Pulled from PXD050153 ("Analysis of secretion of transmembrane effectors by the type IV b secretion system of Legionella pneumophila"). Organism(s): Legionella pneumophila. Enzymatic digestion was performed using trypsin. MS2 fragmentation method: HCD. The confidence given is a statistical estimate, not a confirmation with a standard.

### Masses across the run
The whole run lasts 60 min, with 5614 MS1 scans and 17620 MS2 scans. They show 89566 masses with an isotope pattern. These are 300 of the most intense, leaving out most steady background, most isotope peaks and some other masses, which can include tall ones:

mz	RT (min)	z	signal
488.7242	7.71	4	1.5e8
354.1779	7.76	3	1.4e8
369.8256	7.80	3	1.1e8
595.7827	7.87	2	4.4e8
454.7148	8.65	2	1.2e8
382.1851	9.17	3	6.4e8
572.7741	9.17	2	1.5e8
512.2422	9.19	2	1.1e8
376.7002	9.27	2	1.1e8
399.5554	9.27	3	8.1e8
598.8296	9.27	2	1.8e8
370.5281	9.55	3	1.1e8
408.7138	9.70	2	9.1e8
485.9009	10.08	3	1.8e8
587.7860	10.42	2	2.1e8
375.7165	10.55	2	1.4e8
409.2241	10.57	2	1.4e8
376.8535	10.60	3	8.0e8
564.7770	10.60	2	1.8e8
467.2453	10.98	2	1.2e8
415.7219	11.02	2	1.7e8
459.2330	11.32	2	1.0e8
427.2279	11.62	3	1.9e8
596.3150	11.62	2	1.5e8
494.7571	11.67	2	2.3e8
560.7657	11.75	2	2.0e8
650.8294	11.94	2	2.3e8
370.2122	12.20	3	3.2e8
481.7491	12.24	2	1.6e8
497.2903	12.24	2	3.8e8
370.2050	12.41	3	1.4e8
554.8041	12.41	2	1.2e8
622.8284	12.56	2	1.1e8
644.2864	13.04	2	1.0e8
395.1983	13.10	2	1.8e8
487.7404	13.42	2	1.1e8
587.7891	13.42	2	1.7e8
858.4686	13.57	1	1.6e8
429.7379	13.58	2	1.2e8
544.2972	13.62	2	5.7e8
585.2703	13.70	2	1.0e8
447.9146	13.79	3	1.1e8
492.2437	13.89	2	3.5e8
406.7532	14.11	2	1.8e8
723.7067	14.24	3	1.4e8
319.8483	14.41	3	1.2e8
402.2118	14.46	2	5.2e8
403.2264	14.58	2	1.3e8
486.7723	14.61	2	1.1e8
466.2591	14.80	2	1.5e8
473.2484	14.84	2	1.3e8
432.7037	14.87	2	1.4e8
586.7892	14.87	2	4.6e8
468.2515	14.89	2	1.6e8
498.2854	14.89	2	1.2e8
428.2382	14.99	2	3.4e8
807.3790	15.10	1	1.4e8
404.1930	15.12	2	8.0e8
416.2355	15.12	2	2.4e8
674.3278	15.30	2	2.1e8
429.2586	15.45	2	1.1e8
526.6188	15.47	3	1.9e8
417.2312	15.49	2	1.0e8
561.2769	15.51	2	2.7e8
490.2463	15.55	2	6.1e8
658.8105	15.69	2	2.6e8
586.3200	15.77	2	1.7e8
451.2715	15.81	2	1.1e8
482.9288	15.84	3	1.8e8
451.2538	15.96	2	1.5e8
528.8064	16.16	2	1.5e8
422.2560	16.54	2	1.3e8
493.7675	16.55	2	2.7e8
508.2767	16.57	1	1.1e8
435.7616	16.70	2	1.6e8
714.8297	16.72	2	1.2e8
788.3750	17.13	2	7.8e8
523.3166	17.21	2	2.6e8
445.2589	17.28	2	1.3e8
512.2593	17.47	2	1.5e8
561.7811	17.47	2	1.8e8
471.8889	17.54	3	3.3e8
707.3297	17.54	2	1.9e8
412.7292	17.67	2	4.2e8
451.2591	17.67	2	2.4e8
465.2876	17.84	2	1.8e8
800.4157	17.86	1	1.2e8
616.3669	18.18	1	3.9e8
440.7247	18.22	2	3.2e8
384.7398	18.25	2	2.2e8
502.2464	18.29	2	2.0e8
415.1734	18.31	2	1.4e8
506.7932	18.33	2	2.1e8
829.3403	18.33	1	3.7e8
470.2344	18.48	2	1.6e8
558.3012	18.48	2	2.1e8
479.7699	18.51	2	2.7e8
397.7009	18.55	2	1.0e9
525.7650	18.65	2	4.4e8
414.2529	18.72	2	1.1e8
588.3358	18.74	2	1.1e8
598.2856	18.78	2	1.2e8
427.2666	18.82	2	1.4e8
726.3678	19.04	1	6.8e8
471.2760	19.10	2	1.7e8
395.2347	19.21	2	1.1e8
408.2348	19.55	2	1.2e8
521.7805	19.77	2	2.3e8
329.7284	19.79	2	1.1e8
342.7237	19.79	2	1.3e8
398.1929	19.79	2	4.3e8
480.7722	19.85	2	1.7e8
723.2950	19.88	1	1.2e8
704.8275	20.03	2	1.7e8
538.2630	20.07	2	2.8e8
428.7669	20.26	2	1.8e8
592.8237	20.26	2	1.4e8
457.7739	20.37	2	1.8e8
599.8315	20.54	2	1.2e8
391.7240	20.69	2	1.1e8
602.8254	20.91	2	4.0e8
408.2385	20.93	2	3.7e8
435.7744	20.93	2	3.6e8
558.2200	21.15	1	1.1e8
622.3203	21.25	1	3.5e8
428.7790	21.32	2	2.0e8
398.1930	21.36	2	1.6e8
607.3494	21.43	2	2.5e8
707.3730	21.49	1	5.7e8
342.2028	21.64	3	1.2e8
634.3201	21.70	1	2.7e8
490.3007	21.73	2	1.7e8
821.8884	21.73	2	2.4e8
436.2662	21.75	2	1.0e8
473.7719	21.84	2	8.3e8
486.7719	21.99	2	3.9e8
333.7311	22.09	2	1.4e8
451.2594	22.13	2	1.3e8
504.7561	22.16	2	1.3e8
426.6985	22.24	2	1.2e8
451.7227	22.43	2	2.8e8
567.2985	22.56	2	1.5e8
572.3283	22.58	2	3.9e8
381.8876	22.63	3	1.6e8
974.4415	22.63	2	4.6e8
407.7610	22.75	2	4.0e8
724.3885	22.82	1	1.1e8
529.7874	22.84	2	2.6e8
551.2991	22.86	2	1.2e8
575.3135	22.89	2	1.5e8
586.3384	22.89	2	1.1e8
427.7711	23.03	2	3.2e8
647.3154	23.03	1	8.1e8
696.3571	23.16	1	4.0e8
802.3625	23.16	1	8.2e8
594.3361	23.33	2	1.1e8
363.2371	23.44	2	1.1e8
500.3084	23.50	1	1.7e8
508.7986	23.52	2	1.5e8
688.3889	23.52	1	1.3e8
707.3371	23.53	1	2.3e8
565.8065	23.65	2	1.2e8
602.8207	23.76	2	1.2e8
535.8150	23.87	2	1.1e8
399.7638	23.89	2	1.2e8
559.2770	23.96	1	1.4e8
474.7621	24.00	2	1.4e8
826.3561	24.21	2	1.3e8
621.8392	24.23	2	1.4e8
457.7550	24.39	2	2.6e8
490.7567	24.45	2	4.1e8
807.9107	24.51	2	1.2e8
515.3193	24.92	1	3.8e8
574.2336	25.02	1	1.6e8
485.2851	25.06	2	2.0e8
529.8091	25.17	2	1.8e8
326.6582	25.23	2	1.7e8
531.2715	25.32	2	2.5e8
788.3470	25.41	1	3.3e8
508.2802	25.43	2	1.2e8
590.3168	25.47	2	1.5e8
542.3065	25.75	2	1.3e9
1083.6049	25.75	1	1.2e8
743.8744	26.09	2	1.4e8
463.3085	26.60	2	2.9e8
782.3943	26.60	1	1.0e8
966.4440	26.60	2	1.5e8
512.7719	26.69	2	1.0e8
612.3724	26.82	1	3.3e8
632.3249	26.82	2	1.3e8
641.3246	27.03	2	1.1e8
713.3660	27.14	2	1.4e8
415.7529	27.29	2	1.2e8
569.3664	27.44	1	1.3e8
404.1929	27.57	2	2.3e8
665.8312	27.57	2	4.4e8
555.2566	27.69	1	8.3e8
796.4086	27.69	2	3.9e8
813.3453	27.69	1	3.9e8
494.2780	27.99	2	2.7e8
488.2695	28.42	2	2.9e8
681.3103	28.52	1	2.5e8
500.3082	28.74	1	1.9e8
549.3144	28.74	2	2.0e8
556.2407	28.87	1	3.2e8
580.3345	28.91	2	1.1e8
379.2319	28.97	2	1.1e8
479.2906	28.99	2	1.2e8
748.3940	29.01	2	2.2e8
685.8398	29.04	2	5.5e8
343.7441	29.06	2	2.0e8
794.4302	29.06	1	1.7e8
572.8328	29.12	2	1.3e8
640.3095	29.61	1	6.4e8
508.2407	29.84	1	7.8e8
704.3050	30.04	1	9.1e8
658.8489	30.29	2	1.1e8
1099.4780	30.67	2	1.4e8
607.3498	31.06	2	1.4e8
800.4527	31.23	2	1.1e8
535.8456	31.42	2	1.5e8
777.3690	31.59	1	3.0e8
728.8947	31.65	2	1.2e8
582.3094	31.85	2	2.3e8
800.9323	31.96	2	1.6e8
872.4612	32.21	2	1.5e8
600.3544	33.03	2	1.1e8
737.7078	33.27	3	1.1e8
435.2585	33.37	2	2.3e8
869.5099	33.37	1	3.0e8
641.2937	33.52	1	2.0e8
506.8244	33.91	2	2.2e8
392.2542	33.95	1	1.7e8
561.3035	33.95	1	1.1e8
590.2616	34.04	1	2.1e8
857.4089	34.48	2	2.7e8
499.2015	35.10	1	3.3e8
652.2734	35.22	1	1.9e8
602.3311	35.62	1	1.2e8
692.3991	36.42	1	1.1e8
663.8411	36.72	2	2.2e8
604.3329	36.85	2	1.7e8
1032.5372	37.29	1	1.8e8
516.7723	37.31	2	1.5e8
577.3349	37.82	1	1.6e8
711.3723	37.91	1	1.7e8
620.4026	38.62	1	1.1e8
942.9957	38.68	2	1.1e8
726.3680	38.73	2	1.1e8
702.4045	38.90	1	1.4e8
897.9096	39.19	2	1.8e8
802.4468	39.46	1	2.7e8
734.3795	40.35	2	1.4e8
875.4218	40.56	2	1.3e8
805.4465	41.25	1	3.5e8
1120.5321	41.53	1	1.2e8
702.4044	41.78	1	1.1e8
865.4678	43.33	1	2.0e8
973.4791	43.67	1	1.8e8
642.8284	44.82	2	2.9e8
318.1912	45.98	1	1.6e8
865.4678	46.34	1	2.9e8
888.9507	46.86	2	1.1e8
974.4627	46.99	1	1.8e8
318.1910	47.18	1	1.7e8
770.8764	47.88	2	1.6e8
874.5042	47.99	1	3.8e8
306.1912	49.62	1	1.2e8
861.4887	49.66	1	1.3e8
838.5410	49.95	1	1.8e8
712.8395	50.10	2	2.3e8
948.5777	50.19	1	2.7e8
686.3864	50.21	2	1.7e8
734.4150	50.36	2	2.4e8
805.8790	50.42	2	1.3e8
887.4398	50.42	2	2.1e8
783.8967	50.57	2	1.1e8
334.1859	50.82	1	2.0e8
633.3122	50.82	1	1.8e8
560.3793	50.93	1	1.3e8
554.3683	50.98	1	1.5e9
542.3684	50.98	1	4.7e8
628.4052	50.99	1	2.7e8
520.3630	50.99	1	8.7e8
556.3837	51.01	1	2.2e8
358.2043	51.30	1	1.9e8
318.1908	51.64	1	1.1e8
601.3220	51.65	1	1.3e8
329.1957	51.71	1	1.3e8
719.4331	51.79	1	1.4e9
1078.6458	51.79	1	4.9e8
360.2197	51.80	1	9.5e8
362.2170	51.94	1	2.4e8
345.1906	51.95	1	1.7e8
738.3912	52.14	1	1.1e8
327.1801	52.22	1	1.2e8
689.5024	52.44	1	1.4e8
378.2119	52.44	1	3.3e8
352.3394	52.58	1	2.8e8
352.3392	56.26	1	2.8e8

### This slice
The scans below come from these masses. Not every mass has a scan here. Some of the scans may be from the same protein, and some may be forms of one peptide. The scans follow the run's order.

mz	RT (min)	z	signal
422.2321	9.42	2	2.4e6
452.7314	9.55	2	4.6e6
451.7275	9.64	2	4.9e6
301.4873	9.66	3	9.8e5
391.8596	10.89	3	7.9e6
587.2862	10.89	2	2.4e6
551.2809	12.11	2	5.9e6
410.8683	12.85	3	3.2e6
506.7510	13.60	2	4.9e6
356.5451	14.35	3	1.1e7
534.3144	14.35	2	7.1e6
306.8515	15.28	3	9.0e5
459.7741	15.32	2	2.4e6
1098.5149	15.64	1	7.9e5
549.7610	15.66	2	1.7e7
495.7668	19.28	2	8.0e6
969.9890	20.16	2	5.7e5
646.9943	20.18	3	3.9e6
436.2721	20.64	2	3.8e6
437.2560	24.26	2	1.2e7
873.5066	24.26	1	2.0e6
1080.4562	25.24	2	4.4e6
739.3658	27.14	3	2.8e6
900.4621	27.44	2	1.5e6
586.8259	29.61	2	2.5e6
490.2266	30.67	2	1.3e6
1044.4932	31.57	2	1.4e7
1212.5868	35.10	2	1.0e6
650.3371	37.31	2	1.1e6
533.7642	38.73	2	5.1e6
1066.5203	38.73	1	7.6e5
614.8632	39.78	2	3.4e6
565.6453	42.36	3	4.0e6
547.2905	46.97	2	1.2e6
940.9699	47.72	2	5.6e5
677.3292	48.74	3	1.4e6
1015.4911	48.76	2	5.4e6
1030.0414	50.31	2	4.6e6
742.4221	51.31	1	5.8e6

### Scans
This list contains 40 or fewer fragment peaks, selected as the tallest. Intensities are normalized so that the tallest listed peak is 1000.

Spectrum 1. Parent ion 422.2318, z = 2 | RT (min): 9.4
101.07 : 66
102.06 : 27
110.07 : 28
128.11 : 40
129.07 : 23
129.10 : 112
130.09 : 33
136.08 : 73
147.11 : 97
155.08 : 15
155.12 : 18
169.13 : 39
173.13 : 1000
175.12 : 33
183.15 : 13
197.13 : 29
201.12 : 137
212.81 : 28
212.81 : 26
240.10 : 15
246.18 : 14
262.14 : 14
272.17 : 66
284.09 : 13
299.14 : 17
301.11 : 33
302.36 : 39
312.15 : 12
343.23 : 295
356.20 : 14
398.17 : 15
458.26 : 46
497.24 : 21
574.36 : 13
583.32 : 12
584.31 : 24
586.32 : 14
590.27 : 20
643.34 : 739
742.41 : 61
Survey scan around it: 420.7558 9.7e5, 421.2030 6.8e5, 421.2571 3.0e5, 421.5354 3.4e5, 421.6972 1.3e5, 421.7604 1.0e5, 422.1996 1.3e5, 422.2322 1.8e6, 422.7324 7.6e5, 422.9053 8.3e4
Call: TVGQDPVK
Match confidence: 99%
Explained peaks: 101.07 = immonium Q, 129.10 = y(1)-18, 130.09 = y(1)-17, 147.11 = y(1), 169.13 = internal-PV-28, 173.13 = a(2), 197.13 = internal-PV, 201.12 = b(2), 246.18 = y(2), 301.11 = internal-GQD, 312.15 = internal-DPV, 343.23 = y(3), 398.17 = internal-GQDP, 458.26 = y(4), 586.32 = y(5), 643.34 = y(6), 742.41 = y(7)

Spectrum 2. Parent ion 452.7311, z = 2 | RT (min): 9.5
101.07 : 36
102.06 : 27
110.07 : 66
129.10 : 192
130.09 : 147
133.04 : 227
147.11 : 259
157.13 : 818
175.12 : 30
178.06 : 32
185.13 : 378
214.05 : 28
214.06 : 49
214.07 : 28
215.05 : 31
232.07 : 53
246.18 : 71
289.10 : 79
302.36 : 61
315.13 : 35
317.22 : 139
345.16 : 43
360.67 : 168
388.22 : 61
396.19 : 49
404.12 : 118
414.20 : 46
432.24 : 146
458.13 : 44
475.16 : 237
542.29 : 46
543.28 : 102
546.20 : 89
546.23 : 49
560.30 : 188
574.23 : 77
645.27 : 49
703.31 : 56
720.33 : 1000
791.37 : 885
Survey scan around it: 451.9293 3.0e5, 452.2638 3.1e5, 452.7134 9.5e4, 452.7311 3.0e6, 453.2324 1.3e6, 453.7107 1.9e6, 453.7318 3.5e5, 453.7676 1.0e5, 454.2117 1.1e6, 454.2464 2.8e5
Call: LAC(cam)QDAVK
Match confidence: 99%
Explained peaks: 101.07 = immonium Q, 129.10 = y(1)-18, 130.09 = y(1)-17, 133.04 = immonium C(cam), 147.11 = y(1), 157.13 = a(2), 185.13 = b(2), 232.07 = internal-AC(cam), 246.18 = y(2), 289.10 = internal-C(cam)Q, 315.13 = internal-QDA, 317.22 = y(3), 345.16 = b(3), 360.67 = y(6)^2+, 396.19 = y(7)^2+, 404.12 = internal-C(cam)QD, 414.20 = internal-QDAV, 432.24 = y(4), 475.16 = internal-AC(cam)QD, 542.29 = y(5)-18, 543.28 = y(5)-17, 560.30 = y(5), 703.31 = y(6)-17, 720.33 = y(6), 791.37 = y(7)

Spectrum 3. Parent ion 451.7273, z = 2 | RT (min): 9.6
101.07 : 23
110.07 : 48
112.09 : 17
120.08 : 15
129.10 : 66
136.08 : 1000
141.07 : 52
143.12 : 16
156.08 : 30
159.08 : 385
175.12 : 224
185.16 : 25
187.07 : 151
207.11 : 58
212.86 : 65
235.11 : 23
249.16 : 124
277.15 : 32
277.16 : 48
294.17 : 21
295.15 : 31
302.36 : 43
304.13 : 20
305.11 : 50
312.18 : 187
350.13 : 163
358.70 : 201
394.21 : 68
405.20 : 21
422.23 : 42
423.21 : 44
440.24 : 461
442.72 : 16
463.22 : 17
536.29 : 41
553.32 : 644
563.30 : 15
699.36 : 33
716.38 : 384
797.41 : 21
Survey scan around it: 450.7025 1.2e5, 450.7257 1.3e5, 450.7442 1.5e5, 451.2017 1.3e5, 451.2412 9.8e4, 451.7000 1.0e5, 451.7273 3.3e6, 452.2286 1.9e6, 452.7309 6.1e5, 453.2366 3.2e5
Call: DAYLQHR
Match confidence: 99%
Explained peaks: 101.07 = immonium Q, 110.07 = immonium H, 112.09 = immonium R-17, 136.08 = immonium Y, 159.08 = a(2), 175.12 = y(1), 187.07 = b(2), 207.11 = internal-AY-28, 235.11 = internal-AY, 249.16 = internal-YL-28, 277.15 = internal-YL, 277.16 = y(4)^2+, 294.17 = y(2)-18, 295.15 = y(2)-17, 312.18 = y(2), 350.13 = b(3), 358.70 = y(5)^2+, 394.21 = y(6)^2+, 422.23 = y(3)-18, 423.21 = y(3)-17, 440.24 = y(3), 442.72 = precursor-18^2+, 463.22 = b(4), 536.29 = y(4)-17, 553.32 = y(4), 699.36 = y(5)-17, 716.38 = y(5)

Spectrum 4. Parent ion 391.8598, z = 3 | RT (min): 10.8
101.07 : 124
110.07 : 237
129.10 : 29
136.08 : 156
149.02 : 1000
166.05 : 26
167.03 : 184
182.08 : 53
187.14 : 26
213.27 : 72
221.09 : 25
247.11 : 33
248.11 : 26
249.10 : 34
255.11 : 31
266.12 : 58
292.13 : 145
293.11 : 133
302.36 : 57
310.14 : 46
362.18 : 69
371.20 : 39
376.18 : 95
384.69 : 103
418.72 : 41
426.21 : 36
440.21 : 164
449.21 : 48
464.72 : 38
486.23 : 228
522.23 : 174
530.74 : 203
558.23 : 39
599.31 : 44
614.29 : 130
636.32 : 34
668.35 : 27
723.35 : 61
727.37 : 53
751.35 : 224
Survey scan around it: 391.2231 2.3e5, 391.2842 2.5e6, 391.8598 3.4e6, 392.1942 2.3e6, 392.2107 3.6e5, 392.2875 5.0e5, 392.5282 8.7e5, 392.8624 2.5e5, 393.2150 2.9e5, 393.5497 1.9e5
Call: IDRVDQHQY
Match confidence: 99%
Explained peaks: 101.07 = immonium Q, 110.07 = immonium H, 136.08 = immonium Y, 182.08 = y(1), 292.13 = y(2)-18, 293.11 = y(2)-17, 310.14 = y(2), 371.20 = internal-DRV, 464.72 = y(7)-17^2+, 486.23 = internal-DRVD, 522.23 = y(8)-17^2+, 530.74 = y(8)^2+, 558.23 = y(4)-17, 599.31 = b(5), 727.37 = b(6)

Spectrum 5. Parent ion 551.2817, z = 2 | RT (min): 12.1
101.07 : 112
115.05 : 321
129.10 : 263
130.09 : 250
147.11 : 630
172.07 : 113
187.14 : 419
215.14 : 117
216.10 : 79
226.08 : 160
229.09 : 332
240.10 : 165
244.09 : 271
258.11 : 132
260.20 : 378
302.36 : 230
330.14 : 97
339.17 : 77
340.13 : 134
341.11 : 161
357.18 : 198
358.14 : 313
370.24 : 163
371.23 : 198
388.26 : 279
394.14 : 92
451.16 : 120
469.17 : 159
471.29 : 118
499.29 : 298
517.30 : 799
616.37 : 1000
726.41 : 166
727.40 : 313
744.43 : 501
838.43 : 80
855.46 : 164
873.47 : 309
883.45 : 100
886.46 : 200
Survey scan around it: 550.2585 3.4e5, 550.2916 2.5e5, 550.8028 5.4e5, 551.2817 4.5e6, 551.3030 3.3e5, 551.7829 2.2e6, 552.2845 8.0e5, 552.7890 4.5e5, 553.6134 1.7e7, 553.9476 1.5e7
Call: GGNEQVEQLK
Match confidence: 99%
Explained peaks: 101.07 = immonium Q, 115.05 = b(2), 129.10 = y(1)-18, 130.09 = y(1)-17, 147.11 = y(1), 172.07 = internal-GN, 216.10 = internal-NE-28, 226.08 = internal-NE-18, 229.09 = b(3), 240.10 = internal-EQ-18, 244.09 = internal-NE, 258.11 = internal-EQ, 260.20 = y(2), 330.14 = a(4), 339.17 = internal-EQV-18, 340.13 = b(4)-18, 341.11 = b(4)-17, 357.18 = internal-EQV, 358.14 = b(4), 370.24 = y(3)-18, 371.23 = y(3)-17, 388.26 = y(3), 469.17 = b(5)-17, 499.29 = y(4)-18, 517.30 = y(4), 616.37 = y(5), 726.41 = y(6)-18, 727.40 = y(6)-17, 744.43 = y(6), 855.46 = y(7)-18, 873.47 = y(7)

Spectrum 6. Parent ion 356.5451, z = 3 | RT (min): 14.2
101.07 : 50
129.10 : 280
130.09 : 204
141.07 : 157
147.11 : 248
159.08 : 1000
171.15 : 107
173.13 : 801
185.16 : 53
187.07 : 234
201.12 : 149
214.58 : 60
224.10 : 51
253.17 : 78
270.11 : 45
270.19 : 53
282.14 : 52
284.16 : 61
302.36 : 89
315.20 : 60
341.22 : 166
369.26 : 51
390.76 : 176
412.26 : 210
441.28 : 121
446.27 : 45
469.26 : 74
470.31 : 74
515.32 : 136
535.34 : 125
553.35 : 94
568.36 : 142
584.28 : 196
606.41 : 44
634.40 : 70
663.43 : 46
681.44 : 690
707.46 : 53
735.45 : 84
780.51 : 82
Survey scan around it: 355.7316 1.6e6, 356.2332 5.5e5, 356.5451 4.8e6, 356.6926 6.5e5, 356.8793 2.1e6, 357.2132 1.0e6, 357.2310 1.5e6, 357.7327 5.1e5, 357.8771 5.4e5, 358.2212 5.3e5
Call: DATVLRPPAK
Match confidence: 99%
Explained peaks: 129.10 = y(1)-18, 130.09 = y(1)-17, 147.11 = y(1), 159.08 = a(2), 187.07 = b(2), 201.12 = y(2)-17, 270.11 = b(3)-18, 270.19 = internal-LR, 315.20 = y(3), 341.22 = y(6)^2+, 369.26 = internal-VLR, 390.76 = y(7)^2+, 412.26 = y(4), 441.28 = y(8)^2+, 470.31 = internal-TVLR, 568.36 = y(5), 681.44 = y(6), 780.51 = y(7)

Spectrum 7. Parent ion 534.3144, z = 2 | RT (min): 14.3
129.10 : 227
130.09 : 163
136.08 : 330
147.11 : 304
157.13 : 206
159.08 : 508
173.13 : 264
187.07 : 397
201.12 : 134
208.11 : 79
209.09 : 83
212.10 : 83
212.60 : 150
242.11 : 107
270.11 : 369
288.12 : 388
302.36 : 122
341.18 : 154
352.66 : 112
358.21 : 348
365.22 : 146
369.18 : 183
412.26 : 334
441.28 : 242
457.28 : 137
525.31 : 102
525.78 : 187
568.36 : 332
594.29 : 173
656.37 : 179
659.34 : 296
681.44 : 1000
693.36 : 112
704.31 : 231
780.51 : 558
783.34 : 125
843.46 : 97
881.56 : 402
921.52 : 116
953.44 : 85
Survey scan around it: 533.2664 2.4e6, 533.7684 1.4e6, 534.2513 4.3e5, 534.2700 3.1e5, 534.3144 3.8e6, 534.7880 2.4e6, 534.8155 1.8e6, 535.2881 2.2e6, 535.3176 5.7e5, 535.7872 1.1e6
The same neutral mass as scan 6, in a different charge state and at about the same time. Recurring here: that scan's b(2), y(1), y(4), y(5), y(6), y(7) and y(8)^2+.
Call: DATVLRPPAK
Match confidence: 99%
Explained peaks: 129.10 = y(1)-18, 130.09 = y(1)-17, 147.11 = y(1), 159.08 = a(2), 187.07 = b(2), 201.12 = y(2)-17, 270.11 = b(3)-18, 288.12 = b(3), 369.18 = b(4)-18, 412.26 = y(4), 441.28 = y(8)^2+, 525.31 = precursor-18^2+, 568.36 = y(5), 656.37 = b(6), 681.44 = y(6), 780.51 = y(7), 881.56 = y(8), 921.52 = b(9)

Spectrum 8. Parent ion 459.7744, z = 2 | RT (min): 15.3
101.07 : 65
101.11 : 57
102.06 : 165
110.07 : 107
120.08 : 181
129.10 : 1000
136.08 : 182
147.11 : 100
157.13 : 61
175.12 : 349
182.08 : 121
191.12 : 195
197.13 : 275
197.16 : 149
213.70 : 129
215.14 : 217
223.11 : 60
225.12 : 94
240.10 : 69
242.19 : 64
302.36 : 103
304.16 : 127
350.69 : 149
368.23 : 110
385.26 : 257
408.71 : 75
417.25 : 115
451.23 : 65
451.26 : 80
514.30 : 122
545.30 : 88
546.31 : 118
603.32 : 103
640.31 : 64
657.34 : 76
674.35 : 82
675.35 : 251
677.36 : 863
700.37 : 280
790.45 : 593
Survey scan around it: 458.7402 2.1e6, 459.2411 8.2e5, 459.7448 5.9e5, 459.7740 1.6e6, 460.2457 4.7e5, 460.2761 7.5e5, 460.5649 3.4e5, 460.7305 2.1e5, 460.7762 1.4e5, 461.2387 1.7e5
Call: KLYEPLR
Match confidence: 99%
Explained peaks: 101.11 = a(1), 102.06 = immonium E, 136.08 = immonium Y, 175.12 = y(1), 242.19 = b(2), 368.23 = y(3)-17, 385.26 = y(3), 451.26 = precursor-17^2+, 514.30 = y(4), 677.36 = y(5), 790.45 = y(6)

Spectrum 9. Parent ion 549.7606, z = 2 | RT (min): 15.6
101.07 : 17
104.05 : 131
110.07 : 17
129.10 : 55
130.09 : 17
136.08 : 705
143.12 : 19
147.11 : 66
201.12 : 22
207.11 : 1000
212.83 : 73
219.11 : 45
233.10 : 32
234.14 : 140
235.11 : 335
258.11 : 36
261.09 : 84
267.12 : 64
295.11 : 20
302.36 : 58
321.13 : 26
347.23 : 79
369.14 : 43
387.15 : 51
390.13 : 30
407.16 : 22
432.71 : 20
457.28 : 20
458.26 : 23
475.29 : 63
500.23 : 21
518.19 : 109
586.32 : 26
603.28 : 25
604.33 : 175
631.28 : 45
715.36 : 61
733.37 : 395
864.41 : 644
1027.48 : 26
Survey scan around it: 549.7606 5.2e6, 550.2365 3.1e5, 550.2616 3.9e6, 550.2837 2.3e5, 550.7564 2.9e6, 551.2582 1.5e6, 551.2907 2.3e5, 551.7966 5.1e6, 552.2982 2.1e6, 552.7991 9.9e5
Call: AYMEEQISK
Match confidence: 99%
Explained peaks: 101.07 = immonium Q, 104.05 = immonium M, 129.10 = y(1)-18, 130.09 = y(1)-17, 136.08 = immonium Y, 147.11 = y(1), 201.12 = internal-IS, 207.11 = a(2), 233.10 = internal-ME-28, 234.14 = y(2), 235.11 = b(2), 258.11 = internal-EQ, 261.09 = internal-ME, 267.12 = internal-YM-28, 295.11 = internal-YM, 347.23 = y(3), 369.14 = internal-EEQ-18, 387.15 = internal-EEQ, 390.13 = internal-MEE, 432.71 = y(7)^2+, 457.28 = y(4)-18, 458.26 = y(4)-17, 475.29 = y(4), 500.23 = internal-EEQI, 518.19 = internal-MEEQ, 586.32 = y(5)-18, 604.33 = y(5), 715.36 = y(6)-18, 733.37 = y(6), 864.41 = y(7), 1027.48 = y(8)

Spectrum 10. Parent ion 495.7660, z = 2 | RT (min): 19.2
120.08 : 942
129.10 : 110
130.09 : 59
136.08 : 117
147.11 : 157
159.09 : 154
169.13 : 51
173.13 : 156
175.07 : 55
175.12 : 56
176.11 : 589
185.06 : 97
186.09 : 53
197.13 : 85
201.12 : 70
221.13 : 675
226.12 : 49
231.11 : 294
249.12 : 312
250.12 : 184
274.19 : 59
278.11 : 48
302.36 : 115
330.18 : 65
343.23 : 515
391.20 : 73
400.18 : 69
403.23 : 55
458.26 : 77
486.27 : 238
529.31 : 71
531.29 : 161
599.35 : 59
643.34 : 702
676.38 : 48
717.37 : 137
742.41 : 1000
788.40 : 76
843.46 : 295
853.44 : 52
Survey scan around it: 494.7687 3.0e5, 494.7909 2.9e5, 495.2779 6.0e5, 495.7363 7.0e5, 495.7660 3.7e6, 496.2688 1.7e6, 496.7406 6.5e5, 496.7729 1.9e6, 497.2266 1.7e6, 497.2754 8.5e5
Against scan 1, this peptide measures about 147.07 Da heavier. Recurring here: scan 1's y(1), y(3), y(4), y(6) and y(7).
Call: FTVGQDPVK
Match confidence: 99%
Explained peaks: 120.08 = immonium F, 129.10 = y(1)-18, 130.09 = y(1)-17, 147.11 = y(1), 169.13 = internal-PV-28, 173.13 = internal-TV-28, 197.13 = internal-PV, 201.12 = internal-TV, 221.13 = a(2), 231.11 = b(2)-18, 249.12 = b(2), 330.18 = b(3)-18, 343.23 = y(3), 400.18 = internal-VGQD, 458.26 = y(4), 643.34 = y(6), 742.41 = y(7), 843.46 = y(8)

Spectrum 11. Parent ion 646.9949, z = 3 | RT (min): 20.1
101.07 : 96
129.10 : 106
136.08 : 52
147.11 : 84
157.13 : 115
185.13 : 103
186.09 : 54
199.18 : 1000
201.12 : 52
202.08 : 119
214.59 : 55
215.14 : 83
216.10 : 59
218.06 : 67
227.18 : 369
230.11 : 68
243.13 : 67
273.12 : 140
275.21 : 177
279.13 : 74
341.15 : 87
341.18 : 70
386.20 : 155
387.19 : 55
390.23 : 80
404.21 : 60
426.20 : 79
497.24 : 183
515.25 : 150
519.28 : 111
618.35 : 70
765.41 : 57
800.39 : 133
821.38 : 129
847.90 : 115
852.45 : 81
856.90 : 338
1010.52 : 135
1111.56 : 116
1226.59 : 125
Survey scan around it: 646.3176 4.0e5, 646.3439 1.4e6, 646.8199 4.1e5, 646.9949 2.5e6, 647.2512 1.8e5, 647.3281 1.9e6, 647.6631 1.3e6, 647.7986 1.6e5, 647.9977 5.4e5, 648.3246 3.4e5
Call: LIAGTEQDTGTSFVEDKK
Match confidence: 99%
Explained peaks: 101.07 = immonium Q, 129.10 = y(1)-18, 147.11 = y(1), 157.13 = internal-IA-28, 185.13 = internal-IA, 199.18 = a(2), 227.18 = b(2), 230.11 = internal-AGT, 275.21 = y(2), 390.23 = y(3), 519.28 = y(4), 618.35 = y(5), 765.41 = y(6), 821.38 = y(15)^2+, 847.90 = y(16)-18^2+, 852.45 = y(7), 856.90 = y(16)^2+, 1010.52 = y(9), 1111.56 = y(10), 1226.59 = y(11)

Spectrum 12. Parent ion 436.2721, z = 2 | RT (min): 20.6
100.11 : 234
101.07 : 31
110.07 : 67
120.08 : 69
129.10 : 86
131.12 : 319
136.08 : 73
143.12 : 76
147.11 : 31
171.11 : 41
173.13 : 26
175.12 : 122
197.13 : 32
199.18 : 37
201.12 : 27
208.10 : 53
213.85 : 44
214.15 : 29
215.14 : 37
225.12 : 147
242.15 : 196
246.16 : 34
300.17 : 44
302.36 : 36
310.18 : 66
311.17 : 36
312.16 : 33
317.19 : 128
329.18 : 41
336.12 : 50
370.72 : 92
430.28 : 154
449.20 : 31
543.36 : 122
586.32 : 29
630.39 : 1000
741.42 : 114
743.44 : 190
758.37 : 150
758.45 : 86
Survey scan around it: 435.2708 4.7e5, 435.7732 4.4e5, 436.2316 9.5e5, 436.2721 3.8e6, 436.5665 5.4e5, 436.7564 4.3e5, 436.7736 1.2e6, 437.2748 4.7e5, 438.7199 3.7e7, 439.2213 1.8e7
Call: LQSLIAAR
Match confidence: 99%
Explained peaks: 101.07 = immonium Q, 173.13 = internal-SL-28, 175.12 = y(1), 201.12 = internal-SL, 214.15 = a(2), 225.12 = b(2)-17, 242.15 = b(2), 246.16 = y(2), 300.17 = y(3)-17, 311.17 = b(3)-18, 312.16 = b(3)-17, 317.19 = y(3), 329.18 = b(3), 370.72 = y(7)-18^2+, 430.28 = y(4), 543.36 = y(5), 630.39 = y(6), 741.42 = y(7)-17, 758.45 = y(7)

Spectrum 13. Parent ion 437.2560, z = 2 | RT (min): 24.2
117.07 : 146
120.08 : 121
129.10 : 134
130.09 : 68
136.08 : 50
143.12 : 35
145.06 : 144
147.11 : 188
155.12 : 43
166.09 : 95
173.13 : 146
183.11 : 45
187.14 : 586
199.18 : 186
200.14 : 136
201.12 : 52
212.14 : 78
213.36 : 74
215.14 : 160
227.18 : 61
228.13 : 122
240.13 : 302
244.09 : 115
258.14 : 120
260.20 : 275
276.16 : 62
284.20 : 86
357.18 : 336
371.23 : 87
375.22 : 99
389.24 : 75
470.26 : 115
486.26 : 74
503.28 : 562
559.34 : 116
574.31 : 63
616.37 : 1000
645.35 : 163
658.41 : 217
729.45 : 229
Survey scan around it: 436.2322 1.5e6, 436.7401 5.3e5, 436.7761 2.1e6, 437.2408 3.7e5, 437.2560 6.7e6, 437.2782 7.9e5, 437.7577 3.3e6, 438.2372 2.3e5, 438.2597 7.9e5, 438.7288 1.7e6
Call: GSIINELK
Match confidence: 99%
Explained peaks: 117.07 = a(2), 129.10 = y(1)-18, 130.09 = y(1)-17, 145.06 = b(2), 147.11 = y(1), 173.13 = internal-SI-28, 183.11 = internal-SI-18, 199.18 = internal-II-28, 200.14 = internal-IN-28, 201.12 = internal-SI, 227.18 = internal-II, 228.13 = internal-IN, 240.13 = b(3)-18, 244.09 = internal-NE, 258.14 = b(3), 260.20 = y(2), 357.18 = internal-INE, 371.23 = b(4), 389.24 = y(3), 470.26 = internal-IINE, 486.26 = y(4)-17, 503.28 = y(4), 616.37 = y(5), 729.45 = y(6)

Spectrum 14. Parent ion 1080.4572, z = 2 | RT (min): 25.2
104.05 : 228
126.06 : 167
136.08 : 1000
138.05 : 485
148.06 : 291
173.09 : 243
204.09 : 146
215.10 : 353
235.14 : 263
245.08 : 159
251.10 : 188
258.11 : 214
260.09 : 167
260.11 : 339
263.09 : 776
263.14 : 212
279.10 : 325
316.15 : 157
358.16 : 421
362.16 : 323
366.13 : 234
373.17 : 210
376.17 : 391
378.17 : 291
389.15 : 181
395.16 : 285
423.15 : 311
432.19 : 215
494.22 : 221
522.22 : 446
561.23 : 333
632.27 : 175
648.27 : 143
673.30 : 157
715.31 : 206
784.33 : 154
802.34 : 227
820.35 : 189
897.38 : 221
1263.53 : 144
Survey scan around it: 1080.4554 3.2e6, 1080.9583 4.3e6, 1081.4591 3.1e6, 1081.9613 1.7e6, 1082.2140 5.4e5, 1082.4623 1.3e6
Call: TAMQESTASNNQLGSDYVDE
Match confidence: 90%
Explained peaks: 104.05 = immonium M, 136.08 = immonium Y, 148.06 = y(1), 173.09 = b(2), 215.10 = internal-VD, 235.14 = internal-YV-28, 245.08 = y(2)-18, 251.10 = internal-DY-28, 258.11 = internal-QE, 260.09 = internal-GSD, 260.11 = internal-MQ, 263.09 = y(2), 263.14 = internal-YV, 279.10 = internal-DY, 362.16 = y(3), 366.13 = internal-SDY, 373.17 = internal-LGSD, 378.17 = internal-DYV, 389.15 = internal-MQE, 423.15 = internal-GSDY, 432.19 = b(4), 561.23 = b(5), 648.27 = b(6), 802.34 = b(8)-18, 820.35 = b(8), 897.38 = y(8), 1263.53 = b(12)

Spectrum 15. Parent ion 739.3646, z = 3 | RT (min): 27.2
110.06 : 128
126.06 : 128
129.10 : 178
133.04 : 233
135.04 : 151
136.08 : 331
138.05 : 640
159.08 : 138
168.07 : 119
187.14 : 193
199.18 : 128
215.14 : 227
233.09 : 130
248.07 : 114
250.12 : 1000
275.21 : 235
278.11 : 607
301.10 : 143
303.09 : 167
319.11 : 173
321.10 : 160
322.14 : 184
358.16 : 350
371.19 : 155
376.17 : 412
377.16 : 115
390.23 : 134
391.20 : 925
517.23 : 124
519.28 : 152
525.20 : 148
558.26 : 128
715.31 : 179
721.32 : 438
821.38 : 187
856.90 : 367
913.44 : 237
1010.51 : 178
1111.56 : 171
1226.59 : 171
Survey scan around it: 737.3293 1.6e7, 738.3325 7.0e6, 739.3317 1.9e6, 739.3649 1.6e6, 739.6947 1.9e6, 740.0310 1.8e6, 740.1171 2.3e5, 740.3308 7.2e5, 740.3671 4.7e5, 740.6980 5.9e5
Against scan 11, this peptide measures about 277.11 Da heavier. The peaks in common include scan 11's y(2), y(3), y(4), y(9), y(10), y(11), y(15)^2+ and y(16)^2+.
Call: NYLIAGTEQDTGTSFVEDKK
Match confidence: 99%
Explained peaks: 129.10 = y(1)-18, 136.08 = immonium Y, 159.08 = internal-GT, 250.12 = a(2), 275.21 = y(2), 278.11 = b(2), 390.23 = y(3), 391.20 = b(3), 519.28 = y(4), 821.38 = y(15)^2+, 856.90 = y(16)^2+, 913.44 = y(17)^2+, 1010.51 = y(9), 1111.56 = y(10), 1226.59 = y(11)

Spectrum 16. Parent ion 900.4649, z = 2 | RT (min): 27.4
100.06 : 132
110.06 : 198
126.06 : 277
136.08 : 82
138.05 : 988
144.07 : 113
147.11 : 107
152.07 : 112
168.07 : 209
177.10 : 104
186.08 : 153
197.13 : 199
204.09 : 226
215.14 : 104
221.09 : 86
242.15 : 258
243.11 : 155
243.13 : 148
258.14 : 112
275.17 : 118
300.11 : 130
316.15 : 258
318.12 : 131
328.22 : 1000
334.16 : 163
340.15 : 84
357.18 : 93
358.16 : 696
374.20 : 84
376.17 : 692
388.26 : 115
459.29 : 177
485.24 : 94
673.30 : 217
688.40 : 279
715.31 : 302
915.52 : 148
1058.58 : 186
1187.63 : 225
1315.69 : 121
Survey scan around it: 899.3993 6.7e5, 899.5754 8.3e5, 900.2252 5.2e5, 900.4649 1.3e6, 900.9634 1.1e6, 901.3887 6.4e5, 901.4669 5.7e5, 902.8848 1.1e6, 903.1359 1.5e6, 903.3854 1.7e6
Call: LENQQEE(me)NITQALQK
Match confidence: 90%
Explained peaks: 147.11 = y(1), 215.14 = a(2), 243.13 = b(2), 258.14 = y(2)-17, 275.17 = y(2), 340.15 = b(3)-17, 357.18 = b(3), 388.26 = y(3), 459.29 = y(4), 485.24 = b(4), 688.40 = y(6), 915.52 = y(8), 1058.58 = y(9), 1187.63 = y(10), 1315.69 = y(11)

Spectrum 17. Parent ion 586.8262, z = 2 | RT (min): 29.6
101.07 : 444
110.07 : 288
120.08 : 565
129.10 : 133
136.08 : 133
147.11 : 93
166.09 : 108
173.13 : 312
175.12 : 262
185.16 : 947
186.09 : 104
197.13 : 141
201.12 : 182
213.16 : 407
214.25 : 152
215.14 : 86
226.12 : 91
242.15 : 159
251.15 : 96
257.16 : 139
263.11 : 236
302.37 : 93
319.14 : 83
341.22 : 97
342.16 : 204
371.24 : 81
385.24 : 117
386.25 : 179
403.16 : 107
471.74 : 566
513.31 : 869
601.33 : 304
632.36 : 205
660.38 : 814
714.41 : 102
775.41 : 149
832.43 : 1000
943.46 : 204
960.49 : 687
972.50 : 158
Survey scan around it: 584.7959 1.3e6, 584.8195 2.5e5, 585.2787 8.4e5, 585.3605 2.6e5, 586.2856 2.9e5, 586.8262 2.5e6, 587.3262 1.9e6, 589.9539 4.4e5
Call: VLQGDFPQLR
Match confidence: 99%
Explained peaks: 101.07 = immonium Q, 120.08 = immonium F, 175.12 = y(1), 185.16 = a(2), 186.09 = internal-QG, 213.16 = b(2), 226.12 = internal-PQ, 242.15 = internal-LQ, 341.22 = b(3), 471.74 = y(8)-18^2+, 513.31 = y(4), 660.38 = y(5), 775.41 = y(6), 832.43 = y(7), 943.46 = y(8)-17, 960.49 = y(8)

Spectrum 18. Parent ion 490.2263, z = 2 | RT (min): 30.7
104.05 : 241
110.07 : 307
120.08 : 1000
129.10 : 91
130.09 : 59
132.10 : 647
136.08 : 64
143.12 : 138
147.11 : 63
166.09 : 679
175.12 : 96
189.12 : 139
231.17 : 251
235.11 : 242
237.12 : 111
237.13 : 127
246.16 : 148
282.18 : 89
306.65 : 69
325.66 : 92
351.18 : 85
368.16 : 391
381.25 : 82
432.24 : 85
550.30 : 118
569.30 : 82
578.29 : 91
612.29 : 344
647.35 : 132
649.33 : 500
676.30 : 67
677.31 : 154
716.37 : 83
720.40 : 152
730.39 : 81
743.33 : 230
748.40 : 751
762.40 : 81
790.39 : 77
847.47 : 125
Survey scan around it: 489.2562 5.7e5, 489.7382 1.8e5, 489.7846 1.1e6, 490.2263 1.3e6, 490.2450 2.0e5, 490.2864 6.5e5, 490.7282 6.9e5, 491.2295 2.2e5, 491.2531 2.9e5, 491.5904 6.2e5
Call: VHNFNMAF
Match confidence: 98%
Explained peaks: 104.05 = immonium M, 110.07 = immonium H, 120.08 = immonium F, 166.09 = y(1), 237.12 = y(2), 237.13 = b(2), 306.65 = b(5)^2+, 351.18 = b(3), 612.29 = b(5), 743.33 = b(6)

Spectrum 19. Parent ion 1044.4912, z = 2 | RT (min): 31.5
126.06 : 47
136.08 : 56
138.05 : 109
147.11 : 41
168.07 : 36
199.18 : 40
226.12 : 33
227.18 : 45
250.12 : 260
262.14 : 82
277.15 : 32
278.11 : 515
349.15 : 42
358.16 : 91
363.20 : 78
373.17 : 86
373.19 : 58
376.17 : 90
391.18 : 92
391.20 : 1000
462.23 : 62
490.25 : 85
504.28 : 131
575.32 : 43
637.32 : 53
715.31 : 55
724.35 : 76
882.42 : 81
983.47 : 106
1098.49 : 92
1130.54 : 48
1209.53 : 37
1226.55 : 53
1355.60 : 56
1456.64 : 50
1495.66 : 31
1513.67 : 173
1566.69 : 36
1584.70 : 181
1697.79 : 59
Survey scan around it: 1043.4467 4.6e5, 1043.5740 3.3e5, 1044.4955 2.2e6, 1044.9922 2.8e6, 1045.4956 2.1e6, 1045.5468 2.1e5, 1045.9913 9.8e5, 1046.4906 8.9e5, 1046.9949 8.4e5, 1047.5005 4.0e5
Compared with scan 15, the neutral mass is about 128.10 Da lighter. Shared peaks include scan 15's b(2) and b(3). Moved by the same mass: that scan's y(4) to 391.18 (y(3) here), y(9) to 882.42 (y(8) here), y(10) to 983.47 (y(9) here), y(11) to 1098.49 (y(10) here).
Call: NYLIAGTEQDTGTSFVEDK
Match confidence: 99%
Explained peaks: 136.08 = immonium Y, 147.11 = y(1), 199.18 = internal-LI-28, 227.18 = internal-LI, 250.12 = a(2), 262.14 = y(2), 277.15 = internal-YL, 278.11 = b(2), 363.20 = a(3), 373.17 = y(3)-18, 373.19 = b(3)-18, 391.18 = y(3), 391.20 = b(3), 490.25 = y(4), 504.28 = b(4), 575.32 = b(5), 637.32 = y(5), 724.35 = y(6), 882.42 = y(8), 983.47 = y(9), 1098.49 = y(10), 1209.53 = y(11)-17, 1226.55 = y(11), 1355.60 = y(12), 1456.64 = y(13), 1495.66 = y(14)-18, 1513.67 = y(14), 1566.69 = y(15)-18, 1584.70 = y(15), 1697.79 = b(16)

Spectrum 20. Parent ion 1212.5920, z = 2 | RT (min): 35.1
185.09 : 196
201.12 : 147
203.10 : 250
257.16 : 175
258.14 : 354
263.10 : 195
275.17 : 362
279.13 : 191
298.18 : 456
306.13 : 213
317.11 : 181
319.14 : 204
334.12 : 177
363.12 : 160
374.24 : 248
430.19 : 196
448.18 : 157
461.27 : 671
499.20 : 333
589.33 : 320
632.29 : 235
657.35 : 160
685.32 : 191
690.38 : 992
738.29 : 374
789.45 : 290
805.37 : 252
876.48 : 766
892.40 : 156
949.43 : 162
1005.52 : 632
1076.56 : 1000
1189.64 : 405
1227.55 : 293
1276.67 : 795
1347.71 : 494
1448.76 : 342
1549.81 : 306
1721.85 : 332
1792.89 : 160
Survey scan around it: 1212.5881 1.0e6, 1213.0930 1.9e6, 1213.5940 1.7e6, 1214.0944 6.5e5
Call: TTISNDAGDTTASLAESVTQSVQK
Match confidence: 99%
Explained peaks: 185.09 = b(2)-18, 201.12 = internal-IS, 203.10 = b(2), 257.16 = y(2)-18, 258.14 = y(2)-17, 275.17 = y(2), 298.18 = b(3)-18, 317.11 = internal-SND, 374.24 = y(3), 430.19 = internal-ISND, 461.27 = y(4), 589.33 = y(5), 632.29 = b(6), 685.32 = b(7)-18, 690.38 = y(6), 789.45 = y(7), 876.48 = y(8), 1005.52 = y(9), 1076.56 = y(10), 1189.64 = y(11), 1276.67 = y(12), 1347.71 = y(13), 1448.76 = y(14), 1549.81 = y(15), 1721.85 = y(17), 1792.89 = y(18)

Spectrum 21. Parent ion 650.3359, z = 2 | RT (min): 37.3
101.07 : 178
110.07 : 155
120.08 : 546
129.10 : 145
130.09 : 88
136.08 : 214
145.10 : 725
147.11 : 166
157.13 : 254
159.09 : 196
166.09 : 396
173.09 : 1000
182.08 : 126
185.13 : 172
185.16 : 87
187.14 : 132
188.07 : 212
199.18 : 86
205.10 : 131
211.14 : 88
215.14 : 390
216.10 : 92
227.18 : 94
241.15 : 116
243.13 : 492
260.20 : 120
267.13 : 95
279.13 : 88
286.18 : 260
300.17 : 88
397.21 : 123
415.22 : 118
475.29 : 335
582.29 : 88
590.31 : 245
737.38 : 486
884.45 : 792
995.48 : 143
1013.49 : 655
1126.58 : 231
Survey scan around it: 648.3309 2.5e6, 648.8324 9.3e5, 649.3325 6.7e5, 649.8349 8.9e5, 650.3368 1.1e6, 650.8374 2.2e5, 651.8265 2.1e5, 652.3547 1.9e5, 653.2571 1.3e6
Call: TAIEFFDSQIK at M+1
Match confidence: 99%
Explained peaks: 101.07 = immonium Q, 120.08 = immonium F, 129.10 = y(1)-18, 130.09 = y(1)-17, 145.10 = a(2), 147.11 = y(1), 157.13 = internal-AI-28, 173.09 = b(2), 185.13 = internal-AI, 215.14 = internal-IE-28, 216.10 = internal-SQ, 243.13 = internal-IE, 260.20 = y(2), 286.18 = b(3), 397.21 = b(4)-18, 415.22 = b(4), 475.29 = y(4), 590.31 = y(5), 737.38 = y(6), 884.45 = y(7), 995.48 = y(8)-18, 1013.49 = y(8), 1126.58 = y(9)

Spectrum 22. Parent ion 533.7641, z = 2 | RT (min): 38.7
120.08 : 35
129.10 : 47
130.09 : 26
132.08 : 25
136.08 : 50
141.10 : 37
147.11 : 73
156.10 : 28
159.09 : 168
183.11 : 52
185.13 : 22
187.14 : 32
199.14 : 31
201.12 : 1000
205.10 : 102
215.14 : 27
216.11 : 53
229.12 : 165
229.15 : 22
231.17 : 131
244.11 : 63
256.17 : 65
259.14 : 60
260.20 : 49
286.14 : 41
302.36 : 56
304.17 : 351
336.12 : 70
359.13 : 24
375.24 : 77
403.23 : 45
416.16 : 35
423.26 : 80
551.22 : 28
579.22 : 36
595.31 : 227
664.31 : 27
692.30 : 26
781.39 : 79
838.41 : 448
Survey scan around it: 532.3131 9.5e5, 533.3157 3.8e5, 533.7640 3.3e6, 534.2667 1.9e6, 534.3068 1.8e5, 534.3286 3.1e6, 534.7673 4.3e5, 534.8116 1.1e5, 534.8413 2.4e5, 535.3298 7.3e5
Call: DLGWGDYLK
Match confidence: 99%
Explained peaks: 129.10 = y(1)-18, 130.09 = y(1)-17, 136.08 = immonium Y, 147.11 = y(1), 159.09 = immonium W, 201.12 = a(2), 216.11 = internal-GW-28, 229.12 = b(2), 244.11 = internal-GW, 260.20 = y(2), 286.14 = b(3), 336.12 = internal-GDY, 359.13 = internal-WGD, 416.16 = internal-GWGD, 423.26 = y(3), 595.31 = y(5), 781.39 = y(6), 838.41 = y(7)

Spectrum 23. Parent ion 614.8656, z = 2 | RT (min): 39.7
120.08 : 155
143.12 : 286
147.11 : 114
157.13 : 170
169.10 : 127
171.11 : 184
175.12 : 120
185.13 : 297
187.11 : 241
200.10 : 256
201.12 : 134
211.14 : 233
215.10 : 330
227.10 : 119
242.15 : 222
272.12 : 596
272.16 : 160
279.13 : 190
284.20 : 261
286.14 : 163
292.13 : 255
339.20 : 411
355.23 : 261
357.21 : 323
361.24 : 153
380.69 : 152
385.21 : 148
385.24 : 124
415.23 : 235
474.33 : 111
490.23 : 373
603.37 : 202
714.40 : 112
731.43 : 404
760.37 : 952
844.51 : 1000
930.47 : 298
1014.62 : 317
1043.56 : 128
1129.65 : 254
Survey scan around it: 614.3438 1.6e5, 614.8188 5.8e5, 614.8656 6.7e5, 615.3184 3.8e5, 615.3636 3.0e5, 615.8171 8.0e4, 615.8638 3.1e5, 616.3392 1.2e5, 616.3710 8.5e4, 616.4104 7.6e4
Call: VDGIIQELTLK
Match confidence: 45%
Competing matches: VDGILQELTLK (prob. 45%)
Mass alone cannot separate the I and L versions.
Explained peaks, assuming the first: 143.12 = internal-GI-28, 147.11 = y(1), 171.11 = internal-GI, 187.11 = a(2), 215.10 = b(2), 242.15 = internal-IQ, 272.12 = b(3), 284.20 = internal-GII, 286.14 = internal-DGI, 355.23 = internal-IIQ, 357.21 = y(6)-18^2+, 361.24 = y(3), 385.21 = b(4), 474.33 = y(4), 603.37 = y(5), 714.40 = y(6)-17, 731.43 = y(6), 844.51 = y(7), 1014.62 = y(9), 1129.65 = y(10)

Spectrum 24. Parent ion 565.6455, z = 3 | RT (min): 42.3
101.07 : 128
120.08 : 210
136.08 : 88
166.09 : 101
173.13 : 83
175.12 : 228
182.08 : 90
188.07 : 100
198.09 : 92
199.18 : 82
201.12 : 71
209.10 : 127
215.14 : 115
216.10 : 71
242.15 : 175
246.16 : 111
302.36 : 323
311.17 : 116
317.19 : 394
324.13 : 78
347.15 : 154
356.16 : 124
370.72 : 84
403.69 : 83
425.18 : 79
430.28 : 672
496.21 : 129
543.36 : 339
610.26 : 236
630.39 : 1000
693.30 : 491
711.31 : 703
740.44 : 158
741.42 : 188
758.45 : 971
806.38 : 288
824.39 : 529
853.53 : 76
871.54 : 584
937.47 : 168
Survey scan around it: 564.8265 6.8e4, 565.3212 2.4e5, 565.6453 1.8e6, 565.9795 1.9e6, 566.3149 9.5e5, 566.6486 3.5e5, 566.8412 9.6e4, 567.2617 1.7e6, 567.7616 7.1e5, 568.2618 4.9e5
Compared with scan 12, this peptide measures about 823.39 Da heavier. Recurring here: scan 12's y(1), y(2), y(3), y(4), y(5), y(6) and y(7).
Call: AHDTANTLLQSLIAAR
Match confidence: 99%
Explained peaks: 101.07 = immonium Q, 173.13 = internal-SL-28, 175.12 = y(1), 198.09 = internal-NT-18, 201.12 = internal-SL, 209.10 = b(2), 215.14 = internal-TL, 216.10 = internal-NT, 242.15 = internal-LQ, 246.16 = y(2), 317.19 = y(3), 324.13 = b(3), 347.15 = b(7)-18^2+, 356.16 = b(7)^2+, 370.72 = y(7)-18^2+, 403.69 = b(8)-18^2+, 425.18 = b(4), 430.28 = y(4), 496.21 = b(5), 543.36 = y(5), 610.26 = b(6), 630.39 = y(6), 693.30 = b(7)-18, 711.31 = b(7), 740.44 = y(7)-18, 741.42 = y(7)-17, 758.45 = y(7), 806.38 = b(8)-18, 824.39 = b(8), 853.53 = y(8)-18, 871.54 = y(8), 937.47 = b(9)

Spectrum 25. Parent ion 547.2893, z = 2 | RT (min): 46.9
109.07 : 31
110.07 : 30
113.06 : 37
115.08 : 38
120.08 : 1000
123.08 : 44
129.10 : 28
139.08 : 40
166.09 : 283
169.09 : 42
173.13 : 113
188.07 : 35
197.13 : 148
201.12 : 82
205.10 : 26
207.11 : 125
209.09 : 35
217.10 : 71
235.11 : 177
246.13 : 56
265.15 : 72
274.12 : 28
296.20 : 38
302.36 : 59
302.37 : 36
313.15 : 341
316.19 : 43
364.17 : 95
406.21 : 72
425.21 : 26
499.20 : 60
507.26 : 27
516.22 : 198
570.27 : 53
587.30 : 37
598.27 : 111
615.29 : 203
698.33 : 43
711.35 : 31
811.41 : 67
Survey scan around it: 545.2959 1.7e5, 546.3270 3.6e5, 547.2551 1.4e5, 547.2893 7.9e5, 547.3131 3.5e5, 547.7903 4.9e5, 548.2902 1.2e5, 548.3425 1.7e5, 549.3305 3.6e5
Call: C(cam)LGNAVITVF
Match confidence: 99%
Explained peaks: 120.08 = immonium F, 166.09 = y(1), 173.13 = internal-TV-28, 201.12 = internal-TV, 246.13 = a(2), 265.15 = y(2), 274.12 = b(2), 499.20 = b(5)-17, 516.22 = b(5), 587.30 = a(6), 598.27 = b(6)-17, 615.29 = b(6), 711.35 = b(7)-17, 811.41 = b(8)-18

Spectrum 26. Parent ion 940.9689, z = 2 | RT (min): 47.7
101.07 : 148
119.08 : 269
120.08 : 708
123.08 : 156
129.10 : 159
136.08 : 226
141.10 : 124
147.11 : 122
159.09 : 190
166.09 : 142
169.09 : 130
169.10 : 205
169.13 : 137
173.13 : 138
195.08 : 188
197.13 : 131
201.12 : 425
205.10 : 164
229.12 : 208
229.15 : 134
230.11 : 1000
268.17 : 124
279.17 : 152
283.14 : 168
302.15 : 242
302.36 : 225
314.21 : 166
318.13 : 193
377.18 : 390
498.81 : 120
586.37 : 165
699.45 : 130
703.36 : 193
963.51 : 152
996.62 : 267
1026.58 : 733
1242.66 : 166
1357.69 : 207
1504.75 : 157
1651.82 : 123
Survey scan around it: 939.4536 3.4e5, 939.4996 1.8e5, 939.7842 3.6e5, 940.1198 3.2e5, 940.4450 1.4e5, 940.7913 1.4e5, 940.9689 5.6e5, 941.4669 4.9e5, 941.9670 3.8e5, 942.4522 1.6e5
Call: TQFFDSEPLLNE(me)ALDK
Match confidence: 35%
Competing matches: other (prob. 65%)
Explained peaks: 101.07 = immonium Q, 120.08 = immonium F, 129.10 = y(1)-18, 147.11 = y(1), 201.12 = internal-LD-28, 229.12 = internal-LD, 230.11 = b(2), 377.18 = b(3), 703.36 = y(6), 1026.58 = y(9), 1242.66 = y(11), 1357.69 = y(12), 1504.75 = y(13), 1651.82 = y(14)

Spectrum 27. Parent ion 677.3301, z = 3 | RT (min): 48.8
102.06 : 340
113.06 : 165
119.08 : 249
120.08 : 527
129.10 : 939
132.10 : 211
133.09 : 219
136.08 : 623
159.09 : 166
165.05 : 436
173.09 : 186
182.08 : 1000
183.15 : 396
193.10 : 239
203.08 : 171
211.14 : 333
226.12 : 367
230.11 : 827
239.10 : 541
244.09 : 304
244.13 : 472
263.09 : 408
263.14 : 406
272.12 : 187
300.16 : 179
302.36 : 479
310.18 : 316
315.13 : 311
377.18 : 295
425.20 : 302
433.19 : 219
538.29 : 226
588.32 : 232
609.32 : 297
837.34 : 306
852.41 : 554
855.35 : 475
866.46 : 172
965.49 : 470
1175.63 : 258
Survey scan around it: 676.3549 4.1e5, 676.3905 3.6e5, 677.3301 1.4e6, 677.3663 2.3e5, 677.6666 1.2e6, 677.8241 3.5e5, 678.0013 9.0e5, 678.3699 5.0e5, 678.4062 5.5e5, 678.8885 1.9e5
Call: TQFFDSEPLLNEALDKY
Match confidence: 99%
Explained peaks: 102.06 = immonium E, 120.08 = immonium F, 136.08 = immonium Y, 182.08 = y(1), 183.15 = internal-PL-28, 211.14 = internal-PL, 230.11 = b(2), 244.09 = internal-NE, 244.13 = internal-DK, 300.16 = internal-ALD, 310.18 = y(2), 315.13 = internal-NEA, 377.18 = b(3), 425.20 = y(3), 538.29 = y(4), 588.32 = y(10)^2+, 609.32 = y(5), 837.34 = b(7)-18, 852.41 = y(7), 855.35 = b(7), 965.49 = y(8), 1175.63 = y(10)

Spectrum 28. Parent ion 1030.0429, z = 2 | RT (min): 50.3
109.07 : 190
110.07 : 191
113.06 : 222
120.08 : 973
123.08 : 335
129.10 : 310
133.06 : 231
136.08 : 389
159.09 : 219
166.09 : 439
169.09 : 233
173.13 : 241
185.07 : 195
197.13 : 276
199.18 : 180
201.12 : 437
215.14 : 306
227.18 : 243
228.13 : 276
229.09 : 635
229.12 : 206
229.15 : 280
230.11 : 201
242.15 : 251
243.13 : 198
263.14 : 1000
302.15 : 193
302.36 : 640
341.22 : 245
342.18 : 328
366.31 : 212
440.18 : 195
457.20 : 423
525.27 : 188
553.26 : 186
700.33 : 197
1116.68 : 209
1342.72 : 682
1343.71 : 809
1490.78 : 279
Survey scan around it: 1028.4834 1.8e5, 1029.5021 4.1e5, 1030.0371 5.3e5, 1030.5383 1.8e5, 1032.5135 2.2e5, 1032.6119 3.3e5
Call: NNLDLFPTIASDILQAEGK
Match confidence: 60%
Competing matches: other (prob. 40%)
Explained peaks: 120.08 = immonium F, 129.10 = y(1)-18, 229.09 = b(2), 342.18 = b(3), 440.18 = b(4)-17, 457.20 = b(4), 553.26 = b(5)-17, 700.33 = b(6)-17, 1342.72 = y(13), 1343.71 = y(13) iso1

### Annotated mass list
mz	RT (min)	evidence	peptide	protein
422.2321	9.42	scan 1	TVGQDPVK	Lpg2327 family Dot/Icm T4SS effector (A0AAN5PIP4)
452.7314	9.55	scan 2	LAC(cam)QDAVK	Lpg2327 family Dot/Icm T4SS effector (A0AAN5PIP4)
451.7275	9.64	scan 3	DAYLQHR	VacJ family lipoprotein (A0AAP3MBS4)
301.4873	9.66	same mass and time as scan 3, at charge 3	DAYLQHR	VacJ family lipoprotein (A0AAP3MBS4)
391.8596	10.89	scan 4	IDRVDQHQY	Lpg2327 family Dot/Icm T4SS effector (A0AAN5PIP4)
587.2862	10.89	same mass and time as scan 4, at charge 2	IDRVDQHQY	Lpg2327 family Dot/Icm T4SS effector (A0AAN5PIP4)
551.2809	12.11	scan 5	GGNEQVEQLK	Lpg2327 family Dot/Icm T4SS effector (A0AAN5PIP4)
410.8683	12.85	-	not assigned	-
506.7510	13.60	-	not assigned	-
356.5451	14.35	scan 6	DATVLRPPAK	VacJ family lipoprotein (A0AAP3MBS4)
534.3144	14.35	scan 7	DATVLRPPAK	VacJ family lipoprotein (A0AAP3MBS4)
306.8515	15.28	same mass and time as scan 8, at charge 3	KLYEPLR	Lpg2327 family Dot/Icm T4SS effector (A0AAN5PIP4)
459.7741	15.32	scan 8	KLYEPLR	Lpg2327 family Dot/Icm T4SS effector (A0AAN5PIP4)
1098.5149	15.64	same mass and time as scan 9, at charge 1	AYMEEQISK	Lpg2327 family Dot/Icm T4SS effector (A0AAN5PIP4)
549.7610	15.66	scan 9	AYMEEQISK	Lpg2327 family Dot/Icm T4SS effector (A0AAN5PIP4)
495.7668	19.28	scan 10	FTVGQDPVK	Lpg2327 family Dot/Icm T4SS effector (A0AAN5PIP4)
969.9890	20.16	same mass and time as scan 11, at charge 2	LIAGTEQDTGTSFVEDKK	VacJ family lipoprotein (A0AAP3MBS4)
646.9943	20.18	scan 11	LIAGTEQDTGTSFVEDKK	VacJ family lipoprotein (A0AAP3MBS4)
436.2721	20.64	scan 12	LQSLIAAR	Lpg2327 family Dot/Icm T4SS effector (A0AAN5PIP4)
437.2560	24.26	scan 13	GSIINELK	SulP family inorganic anion transporter (A0AAN5PIU5)
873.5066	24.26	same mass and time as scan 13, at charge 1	GSIINELK	SulP family inorganic anion transporter (A0AAN5PIU5)
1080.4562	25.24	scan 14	TAMQESTASNNQLGSDYVDE	VacJ family lipoprotein (A0AAP3MBS4)
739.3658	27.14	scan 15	NYLIAGTEQDTGTSFVEDKK	VacJ family lipoprotein (A0AAP3MBS4)
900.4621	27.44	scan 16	LENQQEE(me)NITQALQK	Lpg2327 family Dot/Icm T4SS effector (A0AAN5PIP4)
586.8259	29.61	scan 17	VLQGDFPQLR	3-methyl-2-oxobutanoate dehydrogenase (2-methylpropanoyl-transferring) (A0A2S6F2U4)
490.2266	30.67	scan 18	VHNFNMAF	VacJ family lipoprotein (A0AAP3MBS4)
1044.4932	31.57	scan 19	NYLIAGTEQDTGTSFVEDK	VacJ family lipoprotein (A0AAP3MBS4)
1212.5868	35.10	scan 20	TTISNDAGDTTASLAESVTQSVQK	Putative Fis-like DNA-binding protein (A0A0C9PC59)
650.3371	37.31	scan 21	TAIEFFDSQIK at M+1	3-methyl-2-oxobutanoate dehydrogenase (2-methylpropanoyl-transferring) (A0A2S6F2U4)
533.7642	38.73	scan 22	DLGWGDYLK	Lpg2327 family Dot/Icm T4SS effector (A0AAN5PIP4)
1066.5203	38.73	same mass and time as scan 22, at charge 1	DLGWGDYLK	Lpg2327 family Dot/Icm T4SS effector (A0AAN5PIP4)
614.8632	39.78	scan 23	VDGIIQELTLK (I or L uncertain)	Lpg2327 family Dot/Icm T4SS effector (A0AAN5PIP4)
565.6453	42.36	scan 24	AHDTANTLLQSLIAAR	Lpg2327 family Dot/Icm T4SS effector (A0AAN5PIP4)
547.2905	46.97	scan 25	C(cam)LGNAVITVF	Lpg2327 family Dot/Icm T4SS effector (A0AAN5PIP4)
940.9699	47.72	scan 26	TQFFDSEPLLNE(me)ALDK (only a guess)	VacJ family lipoprotein (A0AAP3MBS4), if the peptide is right
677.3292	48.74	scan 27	TQFFDSEPLLNEALDKY	VacJ family lipoprotein (A0AAP3MBS4)
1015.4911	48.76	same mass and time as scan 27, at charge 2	TQFFDSEPLLNEALDKY	VacJ family lipoprotein (A0AAP3MBS4)
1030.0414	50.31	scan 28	NNLDLFPTIASDILQAEGK (uncertain)	VacJ family lipoprotein (A0AAP3MBS4), if the peptide is right
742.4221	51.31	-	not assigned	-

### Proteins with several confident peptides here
- Scans 1, 2, 4, 5, 8, 9, 10, 12, 16, 22, 23, 24 and 25: 13 peptides of Lpg2327 family Dot/Icm T4SS effector (JBJ86_05630, A0AAN5PIP4). These scans cover residues 4-12, 19-27, 61-70, 75-81, 147-181, 184-199, 222-229, 238-246 and 251-260 of its 297 residues.
- Scans 3, 6, 7, 11, 14, 15, 18, 19 and 27: 8 peptides of VacJ family lipoprotein (JBJ86_07715, A0AAP3MBS4). These scans cover residues 37-54, 190-206, 211-237 and 241-260 of its 260 residues. Scans 26 and 28 may belong here too.
- Scans 17 and 21: 2 peptides of 3-methyl-2-oxobutanoate dehydrogenase (2-methylpropanoyl-transferring) (JBJ86_00385, A0A2S6F2U4). These scans cover residues 27-36 and 50-60 of its 756 residues.